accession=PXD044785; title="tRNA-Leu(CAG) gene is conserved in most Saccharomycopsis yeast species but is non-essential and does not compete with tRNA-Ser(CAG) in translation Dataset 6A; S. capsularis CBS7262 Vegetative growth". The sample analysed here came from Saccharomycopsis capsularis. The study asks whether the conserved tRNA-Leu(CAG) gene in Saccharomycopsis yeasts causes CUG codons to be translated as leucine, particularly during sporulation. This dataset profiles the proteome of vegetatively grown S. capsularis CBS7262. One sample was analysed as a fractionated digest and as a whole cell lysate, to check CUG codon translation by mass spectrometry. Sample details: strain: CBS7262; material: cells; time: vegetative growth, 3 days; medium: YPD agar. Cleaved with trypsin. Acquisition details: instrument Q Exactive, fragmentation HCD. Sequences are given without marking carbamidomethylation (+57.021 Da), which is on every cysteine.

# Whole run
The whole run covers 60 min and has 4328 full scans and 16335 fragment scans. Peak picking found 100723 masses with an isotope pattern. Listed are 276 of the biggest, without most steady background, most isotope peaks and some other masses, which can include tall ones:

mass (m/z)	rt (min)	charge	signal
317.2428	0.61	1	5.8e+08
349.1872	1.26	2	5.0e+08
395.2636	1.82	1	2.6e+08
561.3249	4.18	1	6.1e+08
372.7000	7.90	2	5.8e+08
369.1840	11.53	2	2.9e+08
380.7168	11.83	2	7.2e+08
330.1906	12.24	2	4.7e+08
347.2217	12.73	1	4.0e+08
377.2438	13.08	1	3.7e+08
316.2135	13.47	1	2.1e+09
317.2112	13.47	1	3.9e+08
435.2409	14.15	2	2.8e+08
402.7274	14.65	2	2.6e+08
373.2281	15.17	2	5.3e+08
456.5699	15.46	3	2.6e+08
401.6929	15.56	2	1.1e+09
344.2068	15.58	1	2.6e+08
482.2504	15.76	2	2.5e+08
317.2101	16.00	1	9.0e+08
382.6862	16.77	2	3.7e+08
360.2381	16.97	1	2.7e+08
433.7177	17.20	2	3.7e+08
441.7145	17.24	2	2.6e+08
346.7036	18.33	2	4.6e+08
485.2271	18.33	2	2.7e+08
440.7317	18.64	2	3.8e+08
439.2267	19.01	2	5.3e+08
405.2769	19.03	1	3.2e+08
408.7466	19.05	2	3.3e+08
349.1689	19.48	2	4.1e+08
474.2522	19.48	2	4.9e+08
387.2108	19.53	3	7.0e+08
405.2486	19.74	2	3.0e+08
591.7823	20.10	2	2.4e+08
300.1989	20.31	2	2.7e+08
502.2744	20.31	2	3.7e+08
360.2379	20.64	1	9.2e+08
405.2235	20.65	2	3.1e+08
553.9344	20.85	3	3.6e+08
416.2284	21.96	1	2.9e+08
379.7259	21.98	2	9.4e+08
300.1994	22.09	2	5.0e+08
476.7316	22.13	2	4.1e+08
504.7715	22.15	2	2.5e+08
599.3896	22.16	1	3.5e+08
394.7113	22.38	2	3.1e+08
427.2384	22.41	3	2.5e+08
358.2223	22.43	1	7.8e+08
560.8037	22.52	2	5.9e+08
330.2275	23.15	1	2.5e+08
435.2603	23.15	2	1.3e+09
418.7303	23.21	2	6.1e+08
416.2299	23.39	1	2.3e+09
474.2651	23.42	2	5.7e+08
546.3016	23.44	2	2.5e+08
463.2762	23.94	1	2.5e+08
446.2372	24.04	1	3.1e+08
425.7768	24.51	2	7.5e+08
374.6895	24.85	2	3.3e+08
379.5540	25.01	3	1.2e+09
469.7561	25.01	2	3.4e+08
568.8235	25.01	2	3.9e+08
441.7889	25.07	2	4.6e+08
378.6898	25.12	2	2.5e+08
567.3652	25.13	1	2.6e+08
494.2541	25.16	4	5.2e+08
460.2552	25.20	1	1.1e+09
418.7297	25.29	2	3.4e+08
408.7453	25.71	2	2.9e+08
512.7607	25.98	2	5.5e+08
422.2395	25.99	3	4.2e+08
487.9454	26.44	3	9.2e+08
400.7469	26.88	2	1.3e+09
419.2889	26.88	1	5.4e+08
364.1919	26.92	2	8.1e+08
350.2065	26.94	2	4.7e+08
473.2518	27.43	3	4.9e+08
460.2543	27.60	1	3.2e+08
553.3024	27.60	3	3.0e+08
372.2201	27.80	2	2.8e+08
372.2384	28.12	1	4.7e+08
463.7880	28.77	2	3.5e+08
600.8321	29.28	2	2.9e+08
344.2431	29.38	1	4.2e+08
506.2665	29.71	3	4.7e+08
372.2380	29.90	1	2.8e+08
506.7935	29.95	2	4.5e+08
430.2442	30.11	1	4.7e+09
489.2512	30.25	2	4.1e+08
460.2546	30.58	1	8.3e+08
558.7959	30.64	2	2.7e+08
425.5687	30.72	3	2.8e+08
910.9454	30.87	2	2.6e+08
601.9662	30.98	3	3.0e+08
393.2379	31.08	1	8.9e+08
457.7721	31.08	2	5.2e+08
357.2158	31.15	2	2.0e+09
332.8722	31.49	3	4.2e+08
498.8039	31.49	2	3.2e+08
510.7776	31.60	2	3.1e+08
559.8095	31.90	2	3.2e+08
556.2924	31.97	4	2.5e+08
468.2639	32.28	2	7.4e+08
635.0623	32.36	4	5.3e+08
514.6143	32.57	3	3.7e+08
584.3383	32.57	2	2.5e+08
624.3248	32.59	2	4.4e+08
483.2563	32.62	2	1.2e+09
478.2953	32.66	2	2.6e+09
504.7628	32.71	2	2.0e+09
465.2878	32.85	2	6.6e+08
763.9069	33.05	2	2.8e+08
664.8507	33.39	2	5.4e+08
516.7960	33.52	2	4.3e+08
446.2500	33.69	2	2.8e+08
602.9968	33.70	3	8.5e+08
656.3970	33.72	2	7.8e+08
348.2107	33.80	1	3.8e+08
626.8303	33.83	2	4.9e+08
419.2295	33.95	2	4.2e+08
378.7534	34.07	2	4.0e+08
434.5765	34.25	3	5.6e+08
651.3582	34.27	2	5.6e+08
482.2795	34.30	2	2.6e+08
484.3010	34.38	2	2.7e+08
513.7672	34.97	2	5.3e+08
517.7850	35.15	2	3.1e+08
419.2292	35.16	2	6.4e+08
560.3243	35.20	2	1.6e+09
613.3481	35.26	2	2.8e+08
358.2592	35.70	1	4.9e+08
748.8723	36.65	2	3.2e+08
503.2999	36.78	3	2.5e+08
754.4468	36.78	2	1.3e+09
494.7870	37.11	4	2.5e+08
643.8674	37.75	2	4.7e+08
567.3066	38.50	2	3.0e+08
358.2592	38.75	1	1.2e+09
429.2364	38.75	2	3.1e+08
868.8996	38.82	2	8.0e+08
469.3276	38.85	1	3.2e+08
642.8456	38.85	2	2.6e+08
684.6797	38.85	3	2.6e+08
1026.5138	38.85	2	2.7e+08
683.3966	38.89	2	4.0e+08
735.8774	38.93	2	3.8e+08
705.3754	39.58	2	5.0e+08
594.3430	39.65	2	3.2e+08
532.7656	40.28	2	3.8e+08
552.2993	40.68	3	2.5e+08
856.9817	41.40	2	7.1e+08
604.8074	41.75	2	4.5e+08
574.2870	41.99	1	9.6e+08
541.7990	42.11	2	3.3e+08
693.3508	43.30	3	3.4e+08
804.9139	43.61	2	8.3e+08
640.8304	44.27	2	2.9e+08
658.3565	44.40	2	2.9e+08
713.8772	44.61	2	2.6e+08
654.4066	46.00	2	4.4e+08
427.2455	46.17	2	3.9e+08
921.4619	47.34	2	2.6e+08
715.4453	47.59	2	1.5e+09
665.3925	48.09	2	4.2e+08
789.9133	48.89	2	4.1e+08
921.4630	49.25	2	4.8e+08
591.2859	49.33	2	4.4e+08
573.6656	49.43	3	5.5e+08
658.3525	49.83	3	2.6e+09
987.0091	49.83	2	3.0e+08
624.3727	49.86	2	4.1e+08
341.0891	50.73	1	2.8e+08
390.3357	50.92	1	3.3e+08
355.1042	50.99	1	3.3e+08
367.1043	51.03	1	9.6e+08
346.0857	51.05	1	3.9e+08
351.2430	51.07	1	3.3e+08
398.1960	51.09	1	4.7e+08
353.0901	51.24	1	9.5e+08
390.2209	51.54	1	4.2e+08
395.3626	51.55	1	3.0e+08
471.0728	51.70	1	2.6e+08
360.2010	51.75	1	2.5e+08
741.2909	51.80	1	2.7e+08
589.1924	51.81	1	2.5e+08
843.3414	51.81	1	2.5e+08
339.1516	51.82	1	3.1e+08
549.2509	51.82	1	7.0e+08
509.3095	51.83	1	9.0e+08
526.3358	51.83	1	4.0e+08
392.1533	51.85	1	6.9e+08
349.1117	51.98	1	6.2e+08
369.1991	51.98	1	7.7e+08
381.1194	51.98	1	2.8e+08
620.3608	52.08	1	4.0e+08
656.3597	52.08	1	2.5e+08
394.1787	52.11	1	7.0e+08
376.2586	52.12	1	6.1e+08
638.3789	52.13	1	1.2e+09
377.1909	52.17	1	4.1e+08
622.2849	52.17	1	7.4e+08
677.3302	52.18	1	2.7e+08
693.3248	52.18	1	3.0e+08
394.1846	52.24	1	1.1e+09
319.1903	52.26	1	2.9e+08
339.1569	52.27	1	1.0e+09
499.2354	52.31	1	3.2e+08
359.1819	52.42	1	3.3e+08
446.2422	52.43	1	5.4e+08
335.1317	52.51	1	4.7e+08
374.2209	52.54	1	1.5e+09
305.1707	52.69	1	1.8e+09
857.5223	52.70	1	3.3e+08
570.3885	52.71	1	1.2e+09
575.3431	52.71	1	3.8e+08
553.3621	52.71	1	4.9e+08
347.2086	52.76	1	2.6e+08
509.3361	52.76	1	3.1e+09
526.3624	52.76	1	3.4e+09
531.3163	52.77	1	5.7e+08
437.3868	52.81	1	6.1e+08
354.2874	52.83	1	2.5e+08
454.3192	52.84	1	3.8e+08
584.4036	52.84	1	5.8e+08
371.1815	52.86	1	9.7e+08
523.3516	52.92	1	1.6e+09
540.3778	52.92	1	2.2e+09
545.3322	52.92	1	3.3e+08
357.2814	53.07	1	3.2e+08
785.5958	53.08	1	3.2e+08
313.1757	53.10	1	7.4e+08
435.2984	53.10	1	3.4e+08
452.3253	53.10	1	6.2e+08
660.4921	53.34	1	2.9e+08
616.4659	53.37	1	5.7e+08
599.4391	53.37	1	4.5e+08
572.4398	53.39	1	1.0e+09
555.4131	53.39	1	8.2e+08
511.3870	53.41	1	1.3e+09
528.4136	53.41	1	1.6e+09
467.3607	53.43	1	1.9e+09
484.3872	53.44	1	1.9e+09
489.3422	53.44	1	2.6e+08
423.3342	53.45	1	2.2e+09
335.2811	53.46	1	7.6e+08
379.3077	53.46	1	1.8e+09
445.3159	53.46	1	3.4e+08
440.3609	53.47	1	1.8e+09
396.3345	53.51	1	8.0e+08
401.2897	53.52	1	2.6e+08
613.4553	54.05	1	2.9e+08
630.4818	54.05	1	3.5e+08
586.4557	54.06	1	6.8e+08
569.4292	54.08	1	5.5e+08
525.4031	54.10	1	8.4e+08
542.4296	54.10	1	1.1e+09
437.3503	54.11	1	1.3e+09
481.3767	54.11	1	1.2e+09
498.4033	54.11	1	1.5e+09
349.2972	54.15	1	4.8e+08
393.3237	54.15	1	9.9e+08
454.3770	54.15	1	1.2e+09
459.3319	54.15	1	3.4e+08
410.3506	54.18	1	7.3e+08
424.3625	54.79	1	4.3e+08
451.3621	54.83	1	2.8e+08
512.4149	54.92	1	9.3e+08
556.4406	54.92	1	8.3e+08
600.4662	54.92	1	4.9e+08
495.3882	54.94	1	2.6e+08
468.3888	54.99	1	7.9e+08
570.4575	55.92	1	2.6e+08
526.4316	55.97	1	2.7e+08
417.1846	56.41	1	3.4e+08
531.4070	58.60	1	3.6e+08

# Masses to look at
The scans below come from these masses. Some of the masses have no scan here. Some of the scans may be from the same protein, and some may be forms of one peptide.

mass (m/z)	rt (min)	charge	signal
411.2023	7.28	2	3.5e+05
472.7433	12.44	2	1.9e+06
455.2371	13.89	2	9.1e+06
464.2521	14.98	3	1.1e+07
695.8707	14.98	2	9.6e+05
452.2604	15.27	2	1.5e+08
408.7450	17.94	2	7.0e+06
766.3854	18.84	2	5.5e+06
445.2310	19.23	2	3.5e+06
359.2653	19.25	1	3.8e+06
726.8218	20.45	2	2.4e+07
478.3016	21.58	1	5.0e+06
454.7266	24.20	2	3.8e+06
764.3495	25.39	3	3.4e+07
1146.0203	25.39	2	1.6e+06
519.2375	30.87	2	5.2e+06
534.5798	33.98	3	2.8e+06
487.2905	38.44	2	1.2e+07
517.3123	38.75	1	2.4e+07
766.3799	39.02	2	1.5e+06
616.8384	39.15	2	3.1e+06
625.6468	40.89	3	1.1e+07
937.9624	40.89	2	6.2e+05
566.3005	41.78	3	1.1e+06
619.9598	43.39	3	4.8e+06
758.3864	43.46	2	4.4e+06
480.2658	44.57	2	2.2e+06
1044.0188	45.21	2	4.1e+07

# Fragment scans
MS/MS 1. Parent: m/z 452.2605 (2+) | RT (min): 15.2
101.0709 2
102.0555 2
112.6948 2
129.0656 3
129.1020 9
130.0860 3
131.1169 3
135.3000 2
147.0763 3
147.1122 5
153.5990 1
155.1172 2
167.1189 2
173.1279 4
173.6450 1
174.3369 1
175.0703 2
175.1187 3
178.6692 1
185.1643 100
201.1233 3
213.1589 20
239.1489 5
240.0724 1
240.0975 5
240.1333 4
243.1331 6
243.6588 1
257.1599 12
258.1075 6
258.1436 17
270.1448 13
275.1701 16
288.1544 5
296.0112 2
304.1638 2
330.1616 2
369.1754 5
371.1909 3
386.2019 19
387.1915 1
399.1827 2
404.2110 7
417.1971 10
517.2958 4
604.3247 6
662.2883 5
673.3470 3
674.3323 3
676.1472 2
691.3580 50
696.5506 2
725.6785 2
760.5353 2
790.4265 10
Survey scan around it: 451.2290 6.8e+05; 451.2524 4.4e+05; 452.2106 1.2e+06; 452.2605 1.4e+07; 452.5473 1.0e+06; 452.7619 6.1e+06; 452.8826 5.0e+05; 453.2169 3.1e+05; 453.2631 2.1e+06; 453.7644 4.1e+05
Suggested sequence: IVSSIEQK (confidence 99%)
Fragment matches:
- 147.1122: y1
- 275.1701: y2
- 404.2110: y3
- 517.2958: y4
- 604.3247: y5
- 691.3580: y6
- 790.4265: y7
- 213.1589: b2
- 129.1020: y1-H2O
- 130.0860: y1-NH3
- 257.1599: y2-H2O
- 258.1436: y2-NH3
- 386.2019: y3-H2O
- 673.3470: y6-H2O
- 674.3323: y6-NH3
- 185.1643: a2
- 147.0763: int(SS-CO)
- 173.1279: int(SI-CO)
- 175.0703: int(SS)
- 201.1233: int(SI)
- 240.0975: int(EQ-H2O)
- 243.1331: int(IE)
- 258.1075: int(EQ)
- 270.1448: int(SSI-H2O)
- 288.1544: int(SSI)
- 330.1616: int(SIE)
- 371.1909: int(IEQ)
- 417.1971: int(SSIE)
- 101.0709: Imm-Q
- 102.0555: Imm-E

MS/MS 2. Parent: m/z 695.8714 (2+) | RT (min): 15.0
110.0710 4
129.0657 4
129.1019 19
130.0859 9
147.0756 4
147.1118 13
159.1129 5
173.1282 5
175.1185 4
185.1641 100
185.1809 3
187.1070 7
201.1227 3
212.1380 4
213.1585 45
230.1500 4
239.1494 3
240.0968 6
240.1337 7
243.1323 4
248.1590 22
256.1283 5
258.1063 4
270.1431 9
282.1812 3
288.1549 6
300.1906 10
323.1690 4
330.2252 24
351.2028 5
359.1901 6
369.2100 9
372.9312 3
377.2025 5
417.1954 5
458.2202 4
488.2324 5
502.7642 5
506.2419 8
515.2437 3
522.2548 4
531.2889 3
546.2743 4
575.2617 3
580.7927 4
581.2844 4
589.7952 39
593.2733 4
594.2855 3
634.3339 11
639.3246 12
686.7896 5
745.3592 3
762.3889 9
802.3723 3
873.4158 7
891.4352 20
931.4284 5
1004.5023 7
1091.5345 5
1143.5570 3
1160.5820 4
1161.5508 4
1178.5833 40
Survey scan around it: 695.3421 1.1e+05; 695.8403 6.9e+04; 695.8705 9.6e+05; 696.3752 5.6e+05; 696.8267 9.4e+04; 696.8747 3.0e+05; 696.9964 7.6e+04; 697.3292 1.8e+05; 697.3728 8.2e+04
Suggested sequence: no confident match

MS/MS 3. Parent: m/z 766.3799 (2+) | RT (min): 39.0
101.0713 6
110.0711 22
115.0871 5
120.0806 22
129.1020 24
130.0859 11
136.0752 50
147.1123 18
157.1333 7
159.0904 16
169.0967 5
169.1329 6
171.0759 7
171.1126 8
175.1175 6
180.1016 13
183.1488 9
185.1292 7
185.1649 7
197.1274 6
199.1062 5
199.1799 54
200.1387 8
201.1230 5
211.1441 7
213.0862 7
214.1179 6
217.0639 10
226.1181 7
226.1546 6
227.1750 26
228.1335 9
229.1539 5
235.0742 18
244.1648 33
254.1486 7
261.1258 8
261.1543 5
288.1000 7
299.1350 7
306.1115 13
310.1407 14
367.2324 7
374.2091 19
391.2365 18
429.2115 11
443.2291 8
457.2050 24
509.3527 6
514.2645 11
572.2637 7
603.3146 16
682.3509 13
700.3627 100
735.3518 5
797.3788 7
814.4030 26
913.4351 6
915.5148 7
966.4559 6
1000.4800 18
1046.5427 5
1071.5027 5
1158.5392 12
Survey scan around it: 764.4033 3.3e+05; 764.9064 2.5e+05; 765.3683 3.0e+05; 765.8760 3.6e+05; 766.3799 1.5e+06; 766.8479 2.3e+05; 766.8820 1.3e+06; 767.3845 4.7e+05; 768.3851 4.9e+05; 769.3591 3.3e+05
Suggested sequence: IIM[+15.9949]SAWNPPDFPK (confidence 99%)
Fragment matches:
- 147.1123: y1
- 244.1648: y2
- 391.2365: y3
- 603.3146: y5
- 700.3627: y6
- 814.4030: y7
- 1000.4800: y8
- 1158.5392: y10
- 227.1750: b2
- 374.2091: b3
- 129.1020: y1-H2O
- 130.0859: y1-NH3
- 226.1546: y2-H2O
- 682.3509: y6-H2O
- 797.3788: y7-NH3
- 443.2291: b4-H2O
- 514.2645: b5-H2O
- 199.1799: a2
- 213.0862: int(PD)
- 217.0639: int(M[+15.9949]S-H2O)
- 235.0742: int(M[+15.9949]S)
- 261.1258: int(IM[+15.9949])
- 288.1000: int(M[+15.9949]SA-H2O)
- 306.1115: int(M[+15.9949]SA)
- 310.1407: int(PPD)
- 457.2050: int(PPDF)
- 120.0806: Imm-F
- 159.0904: Imm-W

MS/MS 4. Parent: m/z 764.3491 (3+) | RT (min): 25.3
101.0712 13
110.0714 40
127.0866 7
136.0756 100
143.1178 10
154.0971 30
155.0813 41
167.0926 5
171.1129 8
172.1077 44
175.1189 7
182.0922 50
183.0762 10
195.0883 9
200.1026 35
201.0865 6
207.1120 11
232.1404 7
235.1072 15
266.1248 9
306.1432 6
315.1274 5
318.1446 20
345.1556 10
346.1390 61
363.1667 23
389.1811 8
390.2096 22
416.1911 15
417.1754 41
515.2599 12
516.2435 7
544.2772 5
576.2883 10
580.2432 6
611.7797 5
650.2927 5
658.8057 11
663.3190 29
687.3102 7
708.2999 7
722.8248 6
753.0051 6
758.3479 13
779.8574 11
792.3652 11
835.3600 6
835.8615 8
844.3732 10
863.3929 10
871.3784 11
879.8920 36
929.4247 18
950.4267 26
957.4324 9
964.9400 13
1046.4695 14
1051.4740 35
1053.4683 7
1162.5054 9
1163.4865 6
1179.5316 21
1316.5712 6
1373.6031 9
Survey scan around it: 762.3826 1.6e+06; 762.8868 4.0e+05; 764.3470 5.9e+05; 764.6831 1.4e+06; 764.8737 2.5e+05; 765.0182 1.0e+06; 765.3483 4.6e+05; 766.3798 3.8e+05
Suggested sequence: QAYAVAENAGHQTSAESWGTGR (confidence 99%)
Fragment matches:
- 175.1189: y1
- 232.1404: y2
- 390.2096: y4
- 576.2883: y5
- 663.3190: y6
- 792.3652: y7
- 863.3929: y8
- 950.4267: y9
- 1051.4740: y10
- 1179.5316: y11
- 658.8057: y12 2+
- 1373.6031: y13
- 687.3102: y13 2+
- 722.8248: y14 2+
- 779.8574: y15 2+
- 844.3732: y16 2+
- 879.8920: y17 2+
- 929.4247: y18 2+
- 964.9400: y19 2+
- 1046.4695: y20 2+
- 200.1026: b2
- 363.1667: b3
- 1162.5054: y11-NH3
- 650.2927: y12-NH3 2+
- 835.3600: y16-H2O 2+
- 835.8615: y16-NH3 2+
- 871.3784: y17-NH3 2+
- 182.0922: b2-H2O
- 183.0762: b2-NH3
- 345.1556: b3-H2O
- 346.1390: b3-NH3
- 416.1911: b4-H2O
- 417.1754: b4-NH3
- 515.2599: b5-H2O
- 516.2435: b5-NH3
- 957.4324: b10-H2O
- 611.7797: b12-H2O 2+
- 101.0712: a1
- 172.1077: a2
- 758.3479: precursor-H2O 3+
- 143.1178: int(AV-CO)
- 167.0926: int(GH-CO)
- 171.1129: int(AV)
- 195.0883: int(GH)
- 201.0865: int(AE)
- 207.1120: int(AY-CO)
- 235.1072: int(AY)
- 266.1248: int(HQ)
- 306.1432: int(AYA)
- 315.1274: int(AEN)
- 110.0714: Imm-H
- 136.0756: Imm-Y

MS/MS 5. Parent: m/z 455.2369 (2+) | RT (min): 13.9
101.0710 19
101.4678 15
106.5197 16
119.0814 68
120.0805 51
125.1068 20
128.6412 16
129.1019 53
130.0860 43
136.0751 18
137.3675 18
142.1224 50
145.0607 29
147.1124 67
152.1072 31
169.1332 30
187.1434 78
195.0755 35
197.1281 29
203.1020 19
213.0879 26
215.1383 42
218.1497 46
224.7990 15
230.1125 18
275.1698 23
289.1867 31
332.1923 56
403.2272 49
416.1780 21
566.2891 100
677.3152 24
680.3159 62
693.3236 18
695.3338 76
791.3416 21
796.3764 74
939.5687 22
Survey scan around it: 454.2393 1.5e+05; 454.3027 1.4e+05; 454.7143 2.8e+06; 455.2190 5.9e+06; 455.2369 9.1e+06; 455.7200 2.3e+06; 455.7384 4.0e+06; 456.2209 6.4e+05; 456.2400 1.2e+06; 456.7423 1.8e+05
Suggested sequence: LTEYAGGAK (confidence 99%)
Fragment matches:
- 147.1124: y1
- 218.1497: y2
- 275.1698: y3
- 332.1923: y4
- 403.2272: y5
- 566.2891: y6
- 695.3338: y7
- 796.3764: y8
- 215.1383: b2
- 129.1019: y1-H2O
- 130.0860: y1-NH3
- 677.3152: y7-H2O
- 197.1281: b2-H2O
- 187.1434: a2
- 136.0751: Imm-Y

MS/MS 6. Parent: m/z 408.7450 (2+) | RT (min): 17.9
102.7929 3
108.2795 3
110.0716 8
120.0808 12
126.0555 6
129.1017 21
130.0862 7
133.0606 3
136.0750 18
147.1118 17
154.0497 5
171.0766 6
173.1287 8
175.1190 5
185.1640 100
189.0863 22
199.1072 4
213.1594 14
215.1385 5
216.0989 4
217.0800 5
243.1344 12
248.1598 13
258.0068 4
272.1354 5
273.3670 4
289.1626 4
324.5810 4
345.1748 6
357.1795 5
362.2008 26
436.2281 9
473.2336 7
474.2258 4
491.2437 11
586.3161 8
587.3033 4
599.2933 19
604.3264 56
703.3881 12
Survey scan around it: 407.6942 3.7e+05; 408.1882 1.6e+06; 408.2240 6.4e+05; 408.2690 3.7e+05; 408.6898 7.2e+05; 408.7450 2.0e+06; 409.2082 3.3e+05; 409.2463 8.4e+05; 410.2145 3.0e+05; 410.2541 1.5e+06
Suggested sequence: LVLENTK (confidence 98%)
Fragment matches:
- 147.1118: y1
- 248.1598: y2
- 362.2008: y3
- 491.2437: y4
- 604.3264: y5
- 703.3881: y6
- 213.1594: b2
- 129.1017: y1-H2O
- 130.0862: y1-NH3
- 345.1748: y3-NH3
- 473.2336: y4-H2O
- 586.3161: y5-H2O
- 587.3033: y5-NH3
- 185.1640: a2
- 215.1385: int(LE-CO)
- 243.1344: int(LE)

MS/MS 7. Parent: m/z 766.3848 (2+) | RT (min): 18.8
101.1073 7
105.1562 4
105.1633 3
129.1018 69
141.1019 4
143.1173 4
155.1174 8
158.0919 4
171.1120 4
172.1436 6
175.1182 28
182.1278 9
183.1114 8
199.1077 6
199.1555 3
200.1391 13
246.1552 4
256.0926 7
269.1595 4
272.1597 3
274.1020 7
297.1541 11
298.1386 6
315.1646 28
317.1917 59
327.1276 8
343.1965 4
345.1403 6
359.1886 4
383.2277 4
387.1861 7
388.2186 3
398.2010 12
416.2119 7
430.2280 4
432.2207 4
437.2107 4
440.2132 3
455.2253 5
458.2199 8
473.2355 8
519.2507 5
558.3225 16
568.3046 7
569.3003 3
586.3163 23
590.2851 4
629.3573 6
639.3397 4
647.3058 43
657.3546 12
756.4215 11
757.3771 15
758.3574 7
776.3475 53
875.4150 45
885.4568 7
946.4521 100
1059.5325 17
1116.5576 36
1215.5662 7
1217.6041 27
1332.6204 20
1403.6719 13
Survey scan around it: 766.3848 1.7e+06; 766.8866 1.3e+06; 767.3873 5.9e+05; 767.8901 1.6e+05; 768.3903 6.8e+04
Suggested sequence: KADTGIAVEGASDAAR (confidence 99%)
Fragment matches:
- 175.1182: y1
- 246.1552: y2
- 317.1917: y3
- 432.2207: y4
- 519.2507: y5
- 590.2851: y6
- 647.3058: y7
- 776.3475: y8
- 875.4150: y9
- 946.4521: y10
- 1059.5325: y11
- 1116.5576: y12
- 1217.6041: y13
- 1332.6204: y14
- 1403.6719: y15
- 200.1391: b2
- 315.1646: b3
- 416.2119: b4
- 473.2355: b5
- 586.3163: b6
- 657.3546: b7
- 756.4215: b8
- 885.4568: b9
- 1215.5662: b13
- 158.0919: y1-NH3
- 182.1278: b2-H2O
- 183.1114: b2-NH3
- 297.1541: b3-H2O
- 298.1386: b3-NH3
- 398.2010: b4-H2O
- 455.2253: b5-H2O
- 568.3046: b6-H2O
- 639.3397: b7-H2O
- 101.1073: a1
- 172.1436: a2
- 388.2186: a4
- 558.3225: a6
- 629.3573: a7
- 757.3771: precursor-H2O 2+
- 143.1173: int(GI-CO)
- 171.1120: int(GI)
- 256.0926: int(DTG-H2O)
- 272.1597: int(TGI)
- 274.1020: int(DTG)
- 343.1965: int(TGIA)
- 345.1403: int(ADTG)
- 387.1861: int(DTGI)

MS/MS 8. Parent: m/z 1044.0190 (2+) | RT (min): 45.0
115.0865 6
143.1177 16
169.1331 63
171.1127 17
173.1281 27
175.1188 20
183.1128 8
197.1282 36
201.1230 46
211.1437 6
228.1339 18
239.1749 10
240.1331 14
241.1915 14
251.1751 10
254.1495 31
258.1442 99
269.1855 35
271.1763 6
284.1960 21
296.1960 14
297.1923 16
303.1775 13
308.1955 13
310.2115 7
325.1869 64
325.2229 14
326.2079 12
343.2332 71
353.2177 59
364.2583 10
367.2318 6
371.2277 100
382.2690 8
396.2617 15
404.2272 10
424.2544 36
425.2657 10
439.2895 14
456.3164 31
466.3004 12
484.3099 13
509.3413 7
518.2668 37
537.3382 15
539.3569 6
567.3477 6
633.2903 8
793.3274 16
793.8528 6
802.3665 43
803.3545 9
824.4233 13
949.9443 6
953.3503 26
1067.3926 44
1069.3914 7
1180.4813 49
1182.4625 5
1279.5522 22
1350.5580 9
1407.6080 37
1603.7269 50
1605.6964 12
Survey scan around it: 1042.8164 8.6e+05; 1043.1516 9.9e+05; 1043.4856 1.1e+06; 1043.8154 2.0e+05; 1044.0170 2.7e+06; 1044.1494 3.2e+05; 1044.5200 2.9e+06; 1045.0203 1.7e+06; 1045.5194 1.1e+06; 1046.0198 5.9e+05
Suggested sequence: unassigned

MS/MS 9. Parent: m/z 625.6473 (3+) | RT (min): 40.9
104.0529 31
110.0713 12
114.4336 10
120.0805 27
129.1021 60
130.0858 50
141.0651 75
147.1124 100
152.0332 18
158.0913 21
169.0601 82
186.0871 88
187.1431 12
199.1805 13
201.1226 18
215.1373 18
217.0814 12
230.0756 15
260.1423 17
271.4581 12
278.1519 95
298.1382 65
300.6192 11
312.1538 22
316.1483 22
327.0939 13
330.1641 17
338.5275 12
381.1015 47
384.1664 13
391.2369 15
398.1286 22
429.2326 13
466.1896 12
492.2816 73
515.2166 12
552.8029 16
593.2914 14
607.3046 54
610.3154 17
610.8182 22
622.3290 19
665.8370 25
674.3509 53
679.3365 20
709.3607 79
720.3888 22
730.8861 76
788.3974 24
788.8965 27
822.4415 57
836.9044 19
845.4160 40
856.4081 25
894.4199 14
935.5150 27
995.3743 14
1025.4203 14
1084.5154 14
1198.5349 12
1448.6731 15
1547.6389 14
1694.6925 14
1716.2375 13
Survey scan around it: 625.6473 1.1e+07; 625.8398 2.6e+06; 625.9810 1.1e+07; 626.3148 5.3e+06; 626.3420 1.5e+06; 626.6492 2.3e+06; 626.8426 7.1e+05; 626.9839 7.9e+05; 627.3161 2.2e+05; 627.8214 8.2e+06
Suggested sequence: ANNDIQDRDLIDTLMK (confidence 99%)
Fragment matches:
- 147.1124: y1
- 278.1519: y2
- 391.2369: y3
- 492.2816: y4
- 607.3046: y5
- 720.3888: y6
- 552.8029: y9 2+
- 610.3154: y10 2+
- 674.3509: y11 2+
- 730.8861: y12 2+
- 788.3974: y13 2+
- 845.4160: y14 2+
- 186.0871: b2
- 129.1021: y1-H2O
- 130.0858: y1-NH3
- 260.1423: y2-H2O
- 665.8370: y11-NH3 2+
- 836.9044: y14-NH3 2+
- 169.0601: b2-NH3
- 398.1286: b4-NH3
- 1025.4203: b9-NH3
- 856.4081: b15-NH3 2+
- 158.0913: a2
- 187.1431: int(TL-CO)
- 215.1373: int(TL)
- 217.0814: int(DT)
- 230.0756: int(ND)
- 312.1538: int(IDT-H2O)
- 330.1641: int(IDT)
- 515.2166: int(QDRD)
- 104.0529: Imm-M
- 610.8182: y10 2+ isotope
- 788.8965: y13 2+ isotope

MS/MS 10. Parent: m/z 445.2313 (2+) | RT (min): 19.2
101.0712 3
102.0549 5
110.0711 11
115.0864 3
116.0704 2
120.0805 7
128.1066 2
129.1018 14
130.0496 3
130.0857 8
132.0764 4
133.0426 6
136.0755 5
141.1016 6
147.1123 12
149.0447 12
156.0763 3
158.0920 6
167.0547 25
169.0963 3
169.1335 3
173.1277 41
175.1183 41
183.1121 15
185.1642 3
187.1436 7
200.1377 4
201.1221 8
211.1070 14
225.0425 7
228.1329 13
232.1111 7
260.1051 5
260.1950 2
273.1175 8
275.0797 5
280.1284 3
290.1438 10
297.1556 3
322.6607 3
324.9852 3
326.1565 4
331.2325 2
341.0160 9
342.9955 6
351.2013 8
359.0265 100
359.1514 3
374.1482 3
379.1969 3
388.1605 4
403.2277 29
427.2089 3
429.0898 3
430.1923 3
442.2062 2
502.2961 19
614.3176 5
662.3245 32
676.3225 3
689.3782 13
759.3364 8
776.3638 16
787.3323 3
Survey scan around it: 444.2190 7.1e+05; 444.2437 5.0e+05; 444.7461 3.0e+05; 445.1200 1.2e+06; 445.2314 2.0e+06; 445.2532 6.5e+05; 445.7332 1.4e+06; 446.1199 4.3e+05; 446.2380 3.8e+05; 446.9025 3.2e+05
Suggested sequence: LNCVIDR (confidence 98%)
Fragment matches:
- 175.1183: y1
- 290.1438: y2
- 403.2277: y3
- 502.2961: y4
- 662.3245: y5
- 776.3638: y6
- 228.1329: b2
- 388.1605: b3
- 158.0920: y1-NH3
- 273.1175: y2-NH3
- 322.6607: y5-H2O 2+
- 759.3364: y6-NH3
- 211.1070: b2-NH3
- 200.1377: a2
- 374.1482: int(NCV)
- 133.0426: Imm-C(cam)

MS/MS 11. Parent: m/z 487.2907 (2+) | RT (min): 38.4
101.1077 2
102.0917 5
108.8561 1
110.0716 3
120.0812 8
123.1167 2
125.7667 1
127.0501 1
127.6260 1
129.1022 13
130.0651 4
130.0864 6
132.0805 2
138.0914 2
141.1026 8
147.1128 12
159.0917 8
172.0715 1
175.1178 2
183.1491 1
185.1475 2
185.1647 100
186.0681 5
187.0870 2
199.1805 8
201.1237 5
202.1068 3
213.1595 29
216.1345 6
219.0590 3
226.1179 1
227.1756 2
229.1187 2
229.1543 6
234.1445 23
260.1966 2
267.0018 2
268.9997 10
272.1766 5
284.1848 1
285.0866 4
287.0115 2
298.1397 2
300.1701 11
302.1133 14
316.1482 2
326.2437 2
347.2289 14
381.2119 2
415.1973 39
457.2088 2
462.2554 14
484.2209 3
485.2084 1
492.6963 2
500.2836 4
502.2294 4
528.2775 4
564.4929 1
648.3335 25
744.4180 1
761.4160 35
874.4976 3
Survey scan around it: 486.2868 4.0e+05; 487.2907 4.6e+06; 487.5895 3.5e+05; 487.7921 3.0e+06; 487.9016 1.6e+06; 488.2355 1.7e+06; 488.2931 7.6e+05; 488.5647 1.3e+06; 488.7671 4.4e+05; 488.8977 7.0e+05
Suggested sequence: VIIWDISK (confidence 99%)
Fragment matches:
- 147.1128: y1
- 234.1445: y2
- 347.2289: y3
- 462.2554: y4
- 648.3335: y5
- 761.4160: y6
- 381.2119: y6 2+
- 874.4976: y7
- 213.1595: b2
- 326.2437: b3
- 129.1022: y1-H2O
- 130.0864: y1-NH3
- 216.1345: y2-H2O
- 185.1647: a2
- 199.1805: int(II-CO)
- 201.1237: int(IS)
- 227.1756: int(II)
- 229.1187: int(DI)
- 272.1766: int(IW-CO)
- 298.1397: int(DIS-H2O)
- 300.1701: int(IW)
- 302.1133: int(WD)
- 316.1482: int(DIS)
- 415.1973: int(IWD)
- 502.2294: int(WDIS)
- 528.2775: int(IIWD)
- 101.1077: Imm-K
- 159.0917: Imm-W

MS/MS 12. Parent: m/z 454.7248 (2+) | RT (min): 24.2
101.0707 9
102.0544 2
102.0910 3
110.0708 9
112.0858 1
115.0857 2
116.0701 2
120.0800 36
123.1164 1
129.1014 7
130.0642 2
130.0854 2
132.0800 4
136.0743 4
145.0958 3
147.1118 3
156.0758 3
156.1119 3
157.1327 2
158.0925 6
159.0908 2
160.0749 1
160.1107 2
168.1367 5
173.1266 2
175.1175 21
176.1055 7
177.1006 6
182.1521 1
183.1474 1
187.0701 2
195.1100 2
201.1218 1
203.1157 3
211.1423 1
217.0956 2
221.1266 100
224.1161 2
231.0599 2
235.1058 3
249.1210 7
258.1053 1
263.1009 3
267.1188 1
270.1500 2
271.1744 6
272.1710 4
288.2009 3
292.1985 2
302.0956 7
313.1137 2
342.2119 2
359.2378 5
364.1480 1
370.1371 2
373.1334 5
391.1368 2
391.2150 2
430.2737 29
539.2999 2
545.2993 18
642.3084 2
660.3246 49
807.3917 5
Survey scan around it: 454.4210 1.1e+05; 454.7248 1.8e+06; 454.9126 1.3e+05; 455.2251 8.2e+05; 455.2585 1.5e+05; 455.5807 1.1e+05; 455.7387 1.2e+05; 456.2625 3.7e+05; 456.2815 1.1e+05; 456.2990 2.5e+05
Suggested sequence: TFDDAALR (confidence 99%)
Fragment matches:
- 175.1175: y1
- 288.2009: y2
- 359.2378: y3
- 430.2737: y4
- 545.2993: y5
- 660.3246: y6
- 807.3917: y7
- 249.1210: b2
- 364.1480: b3
- 158.0925: y1-NH3
- 271.1744: y2-NH3
- 342.2119: y3-NH3
- 221.1266: a2
- 187.0701: int(DA)
- 231.0599: int(DD)
- 235.1058: int(FD-CO)
- 258.1053: int(DAA)
- 263.1009: int(FD)
- 302.0956: int(DDA)
- 373.1334: int(DDAA)
- 112.0858: Imm-R-NH3
- 120.0800: Imm-F

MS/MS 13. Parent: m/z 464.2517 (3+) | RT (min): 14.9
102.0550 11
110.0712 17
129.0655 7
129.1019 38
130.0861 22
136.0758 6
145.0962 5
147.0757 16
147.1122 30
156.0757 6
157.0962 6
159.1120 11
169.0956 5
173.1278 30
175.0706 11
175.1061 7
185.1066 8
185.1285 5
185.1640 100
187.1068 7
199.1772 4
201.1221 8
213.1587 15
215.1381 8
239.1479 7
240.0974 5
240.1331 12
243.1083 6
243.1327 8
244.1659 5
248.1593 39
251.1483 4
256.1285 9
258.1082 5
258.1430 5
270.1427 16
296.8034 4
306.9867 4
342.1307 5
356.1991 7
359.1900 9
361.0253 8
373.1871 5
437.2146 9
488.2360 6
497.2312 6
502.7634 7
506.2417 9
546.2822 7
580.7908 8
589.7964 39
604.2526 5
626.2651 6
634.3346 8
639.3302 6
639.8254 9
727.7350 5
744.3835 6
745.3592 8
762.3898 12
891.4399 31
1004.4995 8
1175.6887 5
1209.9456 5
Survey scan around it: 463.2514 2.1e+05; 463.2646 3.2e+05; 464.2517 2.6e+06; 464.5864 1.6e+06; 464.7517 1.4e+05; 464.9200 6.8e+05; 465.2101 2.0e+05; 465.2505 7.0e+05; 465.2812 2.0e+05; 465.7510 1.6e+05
Suggested sequence: IVSSIEQKEE[+14.0157]SK (confidence 40%); IVSSIEQKE[+14.0157]ESK (confidence 5%)
The fragments leave the site open.
Fragment matches (first sequence):
- 147.1122: y1
- 506.2417: y4
- 634.3346: y5
- 762.3898: y6
- 891.4399: y7
- 502.7634: y8 2+
- 546.2822: y9 2+
- 589.7964: y10 2+
- 639.3302: y11 2+
- 213.1587: b2
- 129.1019: y1-H2O
- 130.0861: y1-NH3
- 359.1900: y3-H2O
- 488.2360: y4-H2O
- 744.3835: y6-H2O
- 745.3592: y6-NH3
- 373.1871: y6-NH3 2+
- 437.2146: y7-H2O 2+
- 580.7908: y10-H2O 2+
- 185.1640: a2
- 147.0757: int(SS-CO)
- 159.1120: int(VS-CO)
- 169.0956: int(VS-H2O)
- 173.1278: int(SI-CO)
- 175.0706: int(SS)
- 187.1068: int(VS)
- 201.1221: int(SI)
- 215.1381: int(IE-CO)
- 240.0974: int(EQ-H2O)
- 240.1331: int(KE-H2O)
- 243.1327: int(IE)
- 258.1082: int(EQ)
- 258.1430: int(KE)
- 102.0550: Imm-E

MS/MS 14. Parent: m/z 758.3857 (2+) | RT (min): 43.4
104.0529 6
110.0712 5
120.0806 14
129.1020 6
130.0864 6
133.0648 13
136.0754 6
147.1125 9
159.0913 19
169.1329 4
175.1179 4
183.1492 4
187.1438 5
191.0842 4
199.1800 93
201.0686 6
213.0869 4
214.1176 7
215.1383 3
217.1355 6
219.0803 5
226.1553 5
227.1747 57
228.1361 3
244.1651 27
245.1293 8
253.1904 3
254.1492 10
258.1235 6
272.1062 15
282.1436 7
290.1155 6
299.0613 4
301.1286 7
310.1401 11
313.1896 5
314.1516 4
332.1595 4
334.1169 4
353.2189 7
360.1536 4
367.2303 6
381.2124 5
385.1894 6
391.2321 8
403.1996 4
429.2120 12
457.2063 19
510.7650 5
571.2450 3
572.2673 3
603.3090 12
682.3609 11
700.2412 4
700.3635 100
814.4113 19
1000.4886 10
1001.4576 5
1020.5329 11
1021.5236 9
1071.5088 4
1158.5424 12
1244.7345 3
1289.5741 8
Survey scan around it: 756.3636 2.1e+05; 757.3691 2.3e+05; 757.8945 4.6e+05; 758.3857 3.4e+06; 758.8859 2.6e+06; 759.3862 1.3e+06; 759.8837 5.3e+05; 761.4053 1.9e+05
Against scan 3, this peptide measures about 15.99 Da lighter. The peaks in common include that scan's y1, y2, y3, y5, y6, y7, y8 and y10.
Suggested sequence: IIMSAWNPPDFPK (confidence 99%)
Fragment matches:
- 147.1125: y1
- 244.1651: y2
- 391.2321: y3
- 603.3090: y5
- 700.3635: y6
- 814.4113: y7
- 1000.4886: y8
- 1071.5088: y9
- 1158.5424: y10
- 1289.5741: y11
- 227.1747: b2
- 129.1020: y1-H2O
- 130.0864: y1-NH3
- 226.1553: y2-H2O
- 682.3609: y6-H2O
- 199.1800: a2
- 191.0842: int(MS-CO)
- 201.0686: int(MS-H2O)
- 213.0869: int(PD)
- 217.1355: int(IM-CO)
- 219.0803: int(MS)
- 245.1293: int(IM)
- 258.1235: int(AW)
- 272.1062: int(MSA-H2O)
- 290.1155: int(MSA)
- 301.1286: int(WN)
- 310.1401: int(PPD)
- 360.1536: int(PDF)
- 403.1996: int(IMSA)
- 457.2063: int(PPDF)
- 104.0529: Imm-M
- 120.0806: Imm-F
- 159.0913: Imm-W

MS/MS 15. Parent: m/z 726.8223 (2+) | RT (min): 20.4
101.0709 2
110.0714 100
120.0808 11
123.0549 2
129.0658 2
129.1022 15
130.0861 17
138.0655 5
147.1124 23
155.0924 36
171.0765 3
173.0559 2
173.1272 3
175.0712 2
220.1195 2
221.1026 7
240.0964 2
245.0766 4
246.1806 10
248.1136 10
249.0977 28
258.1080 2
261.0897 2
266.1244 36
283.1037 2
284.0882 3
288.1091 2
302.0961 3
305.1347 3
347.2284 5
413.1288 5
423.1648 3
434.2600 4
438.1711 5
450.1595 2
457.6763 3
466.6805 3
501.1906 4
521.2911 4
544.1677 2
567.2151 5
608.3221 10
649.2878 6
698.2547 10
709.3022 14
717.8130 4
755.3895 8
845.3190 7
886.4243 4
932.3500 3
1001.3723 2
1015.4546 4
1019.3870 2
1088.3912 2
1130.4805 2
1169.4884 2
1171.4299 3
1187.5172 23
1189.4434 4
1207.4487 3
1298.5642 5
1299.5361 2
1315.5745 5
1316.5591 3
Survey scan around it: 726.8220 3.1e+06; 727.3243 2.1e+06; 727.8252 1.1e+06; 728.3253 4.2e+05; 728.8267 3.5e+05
Suggested sequence: no confident match

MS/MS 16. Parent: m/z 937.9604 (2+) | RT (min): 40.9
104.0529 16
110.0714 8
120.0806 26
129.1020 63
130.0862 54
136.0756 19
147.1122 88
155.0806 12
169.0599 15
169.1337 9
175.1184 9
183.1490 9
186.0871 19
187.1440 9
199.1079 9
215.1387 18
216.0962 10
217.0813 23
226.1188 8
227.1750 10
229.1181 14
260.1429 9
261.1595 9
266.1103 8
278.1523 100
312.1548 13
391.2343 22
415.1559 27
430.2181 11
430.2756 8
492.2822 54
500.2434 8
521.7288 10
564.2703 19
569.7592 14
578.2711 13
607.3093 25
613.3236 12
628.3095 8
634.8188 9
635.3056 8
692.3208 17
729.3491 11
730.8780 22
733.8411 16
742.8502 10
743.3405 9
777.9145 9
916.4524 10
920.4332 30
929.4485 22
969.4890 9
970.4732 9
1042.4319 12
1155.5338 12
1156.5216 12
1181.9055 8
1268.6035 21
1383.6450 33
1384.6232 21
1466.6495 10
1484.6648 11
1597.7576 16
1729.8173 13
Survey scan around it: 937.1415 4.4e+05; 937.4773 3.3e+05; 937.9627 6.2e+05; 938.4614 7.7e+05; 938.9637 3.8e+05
Same neutral mass as scan 9, at another charge and at about the same time. Recurring here: that scan's b2, y1, y2, y3, y4 and y5.
Suggested sequence: ANNDIQDRDLIDTLMK (confidence 99%)
Fragment matches:
- 147.1122: y1
- 278.1523: y2
- 391.2343: y3
- 492.2822: y4
- 607.3093: y5
- 186.0871: b2
- 415.1559: b4
- 521.7288: b9 2+
- 1155.5338: b10
- 578.2711: b10 2+
- 634.8188: b11 2+
- 1383.6450: b12
- 692.3208: b12 2+
- 742.8502: b13 2+
- 129.1020: y1-H2O
- 130.0862: y1-NH3
- 260.1429: y2-H2O
- 169.0599: b2-NH3
- 569.7592: b10-NH3 2+
- 733.8411: b13-H2O 2+
- 929.4485: precursor-NH3 2+
- 187.1440: int(TL-CO)
- 215.1387: int(TL)
- 217.0813: int(DT)
- 227.1750: int(LI)
- 229.1181: int(DI)
- 500.2434: int(DRDL)
- 104.0529: Imm-M

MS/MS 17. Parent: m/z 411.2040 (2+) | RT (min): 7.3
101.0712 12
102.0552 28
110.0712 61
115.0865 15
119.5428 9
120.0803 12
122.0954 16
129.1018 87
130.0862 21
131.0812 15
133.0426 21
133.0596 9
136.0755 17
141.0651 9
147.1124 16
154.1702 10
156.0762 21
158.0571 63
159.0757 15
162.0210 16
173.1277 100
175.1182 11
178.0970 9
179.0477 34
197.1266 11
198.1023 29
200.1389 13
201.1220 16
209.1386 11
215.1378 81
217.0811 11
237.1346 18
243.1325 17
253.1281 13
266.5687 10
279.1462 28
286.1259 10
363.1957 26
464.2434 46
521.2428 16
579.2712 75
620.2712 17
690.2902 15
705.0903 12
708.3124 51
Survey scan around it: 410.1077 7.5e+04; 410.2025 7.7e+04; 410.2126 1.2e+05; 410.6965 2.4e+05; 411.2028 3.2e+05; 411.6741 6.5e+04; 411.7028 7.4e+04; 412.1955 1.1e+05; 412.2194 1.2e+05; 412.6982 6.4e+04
Suggested sequence: no peptide assigned

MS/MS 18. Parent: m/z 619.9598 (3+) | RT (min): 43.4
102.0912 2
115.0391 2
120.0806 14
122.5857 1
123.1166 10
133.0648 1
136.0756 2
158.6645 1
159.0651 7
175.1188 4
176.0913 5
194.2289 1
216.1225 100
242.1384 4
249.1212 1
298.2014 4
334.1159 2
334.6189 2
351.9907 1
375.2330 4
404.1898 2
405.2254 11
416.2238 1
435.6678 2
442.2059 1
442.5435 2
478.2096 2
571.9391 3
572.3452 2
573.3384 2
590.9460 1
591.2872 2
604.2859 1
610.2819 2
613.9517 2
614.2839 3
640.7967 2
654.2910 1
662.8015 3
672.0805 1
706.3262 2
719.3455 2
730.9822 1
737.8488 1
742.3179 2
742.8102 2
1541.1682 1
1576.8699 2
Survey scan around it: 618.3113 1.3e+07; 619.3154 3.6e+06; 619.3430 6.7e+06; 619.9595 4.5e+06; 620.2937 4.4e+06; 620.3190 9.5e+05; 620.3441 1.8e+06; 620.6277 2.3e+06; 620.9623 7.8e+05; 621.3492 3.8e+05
Suggested sequence: SGFELPANIISNSDVTR with a calcium ion in place of two protons (+37.947 Da) (unlocalised) (confidence 35%)
Fragment matches:
- 175.1188: y1
- 375.2330: y3
- 614.2839: y11 2+
- 662.8015: y12 2+
- 719.3455: y13 2+
- 571.9391: y15 3+
- 590.9460: y16 3+
- 654.2910: y12-NH3 2+
- 613.9517: precursor-H2O 3+
- 120.0806: Imm-F

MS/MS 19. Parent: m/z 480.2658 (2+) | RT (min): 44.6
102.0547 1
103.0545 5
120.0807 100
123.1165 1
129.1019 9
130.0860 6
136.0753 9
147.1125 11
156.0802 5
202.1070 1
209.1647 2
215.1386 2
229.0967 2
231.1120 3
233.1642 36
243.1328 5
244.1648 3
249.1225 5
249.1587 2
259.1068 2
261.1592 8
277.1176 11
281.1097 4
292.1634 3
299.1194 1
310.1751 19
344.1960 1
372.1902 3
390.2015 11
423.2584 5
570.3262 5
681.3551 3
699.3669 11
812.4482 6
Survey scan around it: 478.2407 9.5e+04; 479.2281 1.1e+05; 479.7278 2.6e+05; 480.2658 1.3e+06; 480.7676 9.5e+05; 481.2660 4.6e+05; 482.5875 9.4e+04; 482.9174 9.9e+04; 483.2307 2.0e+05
Suggested sequence: FLEFLYK (confidence 99%)
Fragment matches:
- 147.1125: y1
- 310.1751: y2
- 423.2584: y3
- 570.3262: y4
- 699.3669: y5
- 812.4482: y6
- 261.1592: b2
- 390.2015: b3
- 129.1019: y1-H2O
- 130.0860: y1-NH3
- 292.1634: y2-H2O
- 681.3551: y5-H2O
- 372.1902: b3-H2O
- 233.1642: a2
- 215.1386: int(LE-CO)
- 243.1328: int(LE)
- 249.1225: int(EF-CO)
- 259.1068: int(EF-H2O)
- 277.1176: int(EF)
- 102.0547: Imm-E
- 120.0807: Imm-F
- 136.0753: Imm-Y

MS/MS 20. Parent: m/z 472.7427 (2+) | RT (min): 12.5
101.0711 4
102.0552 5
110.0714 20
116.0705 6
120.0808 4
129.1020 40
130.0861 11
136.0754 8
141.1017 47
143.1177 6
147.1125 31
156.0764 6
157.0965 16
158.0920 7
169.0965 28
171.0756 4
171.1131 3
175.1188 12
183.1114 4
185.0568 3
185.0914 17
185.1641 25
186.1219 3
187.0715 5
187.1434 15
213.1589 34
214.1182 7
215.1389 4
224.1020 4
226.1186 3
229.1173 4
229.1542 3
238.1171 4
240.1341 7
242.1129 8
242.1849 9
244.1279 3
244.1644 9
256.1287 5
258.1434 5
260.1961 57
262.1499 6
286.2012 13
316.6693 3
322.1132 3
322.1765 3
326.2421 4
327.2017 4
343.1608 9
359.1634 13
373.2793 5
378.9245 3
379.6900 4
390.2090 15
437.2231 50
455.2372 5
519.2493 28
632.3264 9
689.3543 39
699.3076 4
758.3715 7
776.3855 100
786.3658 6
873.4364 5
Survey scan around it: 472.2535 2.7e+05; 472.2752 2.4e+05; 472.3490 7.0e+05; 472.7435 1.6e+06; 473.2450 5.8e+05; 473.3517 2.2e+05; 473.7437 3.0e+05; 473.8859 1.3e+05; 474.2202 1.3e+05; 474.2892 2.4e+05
Suggested sequence: APSGLEQSR (confidence 99%)
Fragment matches:
- 175.1188: y1
- 262.1499: y2
- 390.2090: y3
- 519.2493: y4
- 632.3264: y5
- 316.6693: y5 2+
- 689.3543: y6
- 776.3855: y7
- 873.4364: y8
- 437.2231: y8 2+
- 169.0965: b2
- 256.1287: b3
- 158.0920: y1-NH3
- 758.3715: y7-H2O
- 379.6900: y7-H2O 2+
- 238.1171: b3-H2O
- 141.1017: a2
- 143.1177: int(GL-CO)
- 157.0965: int(PS-CO)
- 171.1131: int(GL)
- 185.0914: int(PS)
- 224.1020: int(PSG-H2O)
- 240.1341: int(SGL-H2O)
- 242.1129: int(PSG)
- 258.1434: int(SGL)
- 101.0711: Imm-Q
- 102.0552: Imm-E

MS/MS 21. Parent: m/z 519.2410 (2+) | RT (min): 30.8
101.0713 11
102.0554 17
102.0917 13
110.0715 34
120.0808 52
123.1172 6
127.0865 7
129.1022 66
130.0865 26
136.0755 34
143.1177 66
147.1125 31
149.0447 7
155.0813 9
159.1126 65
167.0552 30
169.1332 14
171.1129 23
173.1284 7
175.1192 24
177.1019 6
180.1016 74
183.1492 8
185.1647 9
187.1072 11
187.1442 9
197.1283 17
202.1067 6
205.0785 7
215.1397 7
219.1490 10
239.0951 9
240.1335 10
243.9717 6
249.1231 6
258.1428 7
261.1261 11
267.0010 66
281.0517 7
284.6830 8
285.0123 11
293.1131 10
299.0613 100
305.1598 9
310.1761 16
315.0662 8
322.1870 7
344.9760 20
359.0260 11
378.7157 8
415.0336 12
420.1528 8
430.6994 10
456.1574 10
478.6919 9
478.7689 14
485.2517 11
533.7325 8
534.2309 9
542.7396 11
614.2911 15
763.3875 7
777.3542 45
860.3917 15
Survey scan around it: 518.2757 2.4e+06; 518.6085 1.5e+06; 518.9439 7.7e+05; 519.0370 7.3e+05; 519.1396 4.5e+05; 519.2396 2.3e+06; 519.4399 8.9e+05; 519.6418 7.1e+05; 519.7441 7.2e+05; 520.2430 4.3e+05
Suggested sequence: LM[+15.9949]YEYFR (confidence 98%)
Fragment matches:
- 175.1192: y1
- 322.1870: y2
- 485.2517: y3
- 614.2911: y4
- 777.3542: y5
- 261.1261: b2
- 305.1598: y2-NH3
- 860.3917: y6-CH4SO
- 197.1283: b2-CH4SO
- 102.0554: Imm-E
- 120.0808: Imm-F
- 136.0755: Imm-Y

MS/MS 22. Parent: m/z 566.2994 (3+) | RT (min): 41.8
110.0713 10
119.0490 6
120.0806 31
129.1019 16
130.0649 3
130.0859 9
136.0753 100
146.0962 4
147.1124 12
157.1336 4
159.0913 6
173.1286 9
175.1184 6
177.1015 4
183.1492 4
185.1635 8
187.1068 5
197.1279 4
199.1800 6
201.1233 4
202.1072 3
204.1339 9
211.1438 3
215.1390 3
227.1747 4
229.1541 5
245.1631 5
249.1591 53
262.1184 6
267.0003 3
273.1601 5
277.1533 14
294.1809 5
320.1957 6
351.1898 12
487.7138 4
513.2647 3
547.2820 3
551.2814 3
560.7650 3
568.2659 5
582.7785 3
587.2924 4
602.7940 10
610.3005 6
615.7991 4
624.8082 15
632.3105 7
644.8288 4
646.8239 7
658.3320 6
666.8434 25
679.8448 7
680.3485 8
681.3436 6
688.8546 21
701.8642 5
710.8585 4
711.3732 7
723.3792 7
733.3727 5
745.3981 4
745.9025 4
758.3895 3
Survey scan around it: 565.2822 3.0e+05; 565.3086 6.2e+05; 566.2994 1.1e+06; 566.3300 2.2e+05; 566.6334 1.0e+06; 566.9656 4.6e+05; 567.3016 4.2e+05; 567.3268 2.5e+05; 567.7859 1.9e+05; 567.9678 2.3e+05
Suggested sequence: unknown

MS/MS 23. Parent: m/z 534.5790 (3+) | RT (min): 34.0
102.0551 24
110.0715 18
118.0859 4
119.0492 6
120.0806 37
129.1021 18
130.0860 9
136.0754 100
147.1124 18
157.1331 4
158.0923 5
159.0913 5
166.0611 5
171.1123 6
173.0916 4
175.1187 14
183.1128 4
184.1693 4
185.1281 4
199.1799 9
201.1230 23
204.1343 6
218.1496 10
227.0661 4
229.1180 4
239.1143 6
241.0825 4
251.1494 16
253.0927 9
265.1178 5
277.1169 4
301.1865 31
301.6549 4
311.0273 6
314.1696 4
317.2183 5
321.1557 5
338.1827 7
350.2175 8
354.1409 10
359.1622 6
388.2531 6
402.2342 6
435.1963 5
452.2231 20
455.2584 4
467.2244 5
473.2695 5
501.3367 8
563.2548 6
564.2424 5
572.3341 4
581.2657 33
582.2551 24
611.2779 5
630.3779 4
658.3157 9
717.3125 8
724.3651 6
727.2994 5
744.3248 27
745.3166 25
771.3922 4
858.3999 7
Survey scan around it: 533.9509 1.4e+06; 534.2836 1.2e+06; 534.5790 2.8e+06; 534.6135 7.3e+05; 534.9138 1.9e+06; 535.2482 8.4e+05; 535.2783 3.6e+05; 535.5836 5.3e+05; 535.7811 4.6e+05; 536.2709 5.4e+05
Suggested sequence: DLTHDYLYENYR (confidence 99%)
Fragment matches:
- 175.1187: y1
- 338.1827: y2
- 452.2231: y3
- 581.2657: y4
- 744.3248: y5
- 229.1180: b2
- 467.2244: b4
- 582.2551: b5
- 745.3166: b6
- 858.3999: b7
- 158.0923: y1-NH3
- 321.1557: y2-NH3
- 435.1963: y3-NH3
- 563.2548: y4-H2O
- 564.2424: b5-H2O
- 727.2994: b6-H2O
- 201.1230: a2
- 239.1143: int(TH)
- 253.0927: int(HD)
- 354.1409: int(THD)
- 102.0551: Imm-E
- 110.0715: Imm-H
- 136.0754: Imm-Y

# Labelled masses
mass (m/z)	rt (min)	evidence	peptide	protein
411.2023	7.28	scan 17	no label	-
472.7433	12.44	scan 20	APSGLEQSR	Fatty acid synthase subunit beta (A0AAV5QXV4)
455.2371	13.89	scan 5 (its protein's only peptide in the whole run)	LTEYAGGAK	Tryptophan synthase (A0AAV5QL85) (rests on one peptide)
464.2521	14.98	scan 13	IVSSIEQKEE[+14.0157]SK (only a guess)	14-3-3 family protein (A0AAV5QVW4), if the peptide is right
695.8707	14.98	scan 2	no label	-
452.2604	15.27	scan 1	IVSSIEQK	14-3-3 family protein (A0AAV5QVW4)
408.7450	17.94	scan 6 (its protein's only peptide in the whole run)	LVLENTK	Glc8 protein (A0AAV5QFP3) (rests on one peptide)
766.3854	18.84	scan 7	KADTGIAVEGASDAAR	Plasma membrane ATPase (A0AAV5QTI6)
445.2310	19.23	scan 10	LNCVIDR	Proteasome regulatory particle lid subunit (A0AAV5QH15)
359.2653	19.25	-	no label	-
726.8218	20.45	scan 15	no label	-
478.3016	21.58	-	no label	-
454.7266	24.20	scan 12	TFDDAALR	Fatty acid synthase subunit beta (A0AAV5QXV4)
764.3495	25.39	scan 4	QAYAVAENAGHQTSAESWGTGR	L2 (A0AAV5QK44)
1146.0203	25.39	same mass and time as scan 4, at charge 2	QAYAVAENAGHQTSAESWGTGR	L2 (A0AAV5QK44)
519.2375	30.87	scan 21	LM[+15.9949]YEYFR	Glutamate synthase [NADH] (A0AAV5QU99)
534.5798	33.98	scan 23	DLTHDYLYENYR	Septin (A0AAV5QUT5)
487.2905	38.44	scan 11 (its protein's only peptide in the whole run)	VIIWDISK	Hat2 protein (A0AAV5QVP9) (rests on one peptide)
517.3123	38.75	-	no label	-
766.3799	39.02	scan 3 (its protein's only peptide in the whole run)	IIM[+15.9949]SAWNPPDFPK	Thymidylate synthase (A0AAV5QGX3) (rests on one peptide)
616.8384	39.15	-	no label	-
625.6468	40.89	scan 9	ANNDIQDRDLIDTLMK	sterol 14alpha-demethylase (A0AAV5QPJ8)
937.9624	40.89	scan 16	ANNDIQDRDLIDTLMK	sterol 14alpha-demethylase (A0AAV5QPJ8)
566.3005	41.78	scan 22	no label	-
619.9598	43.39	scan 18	SGFELPANIISNSDVTR, carrying a calcium ion in place of two protons (+37.947 Da) at an undetermined site (only a guess)	L2 (A0AAV5QK44), if the peptide is right
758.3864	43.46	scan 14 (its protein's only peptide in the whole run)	IIMSAWNPPDFPK	Thymidylate synthase (A0AAV5QGX3) (rests on one peptide)
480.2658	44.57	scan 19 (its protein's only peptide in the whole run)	FLEFLYK	Homeodomain family transcription factor (A0AAV5QUX8) (rests on one peptide)
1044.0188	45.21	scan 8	no label	-

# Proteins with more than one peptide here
- Scans 12 and 20: 2 peptides of Fatty acid synthase subunit beta (DASC09_062620, A0AAV5QXV4, Saccharomycopsis crataegensis). These scans cover residues 398-406 and 1884-1891 of its 2069 residues.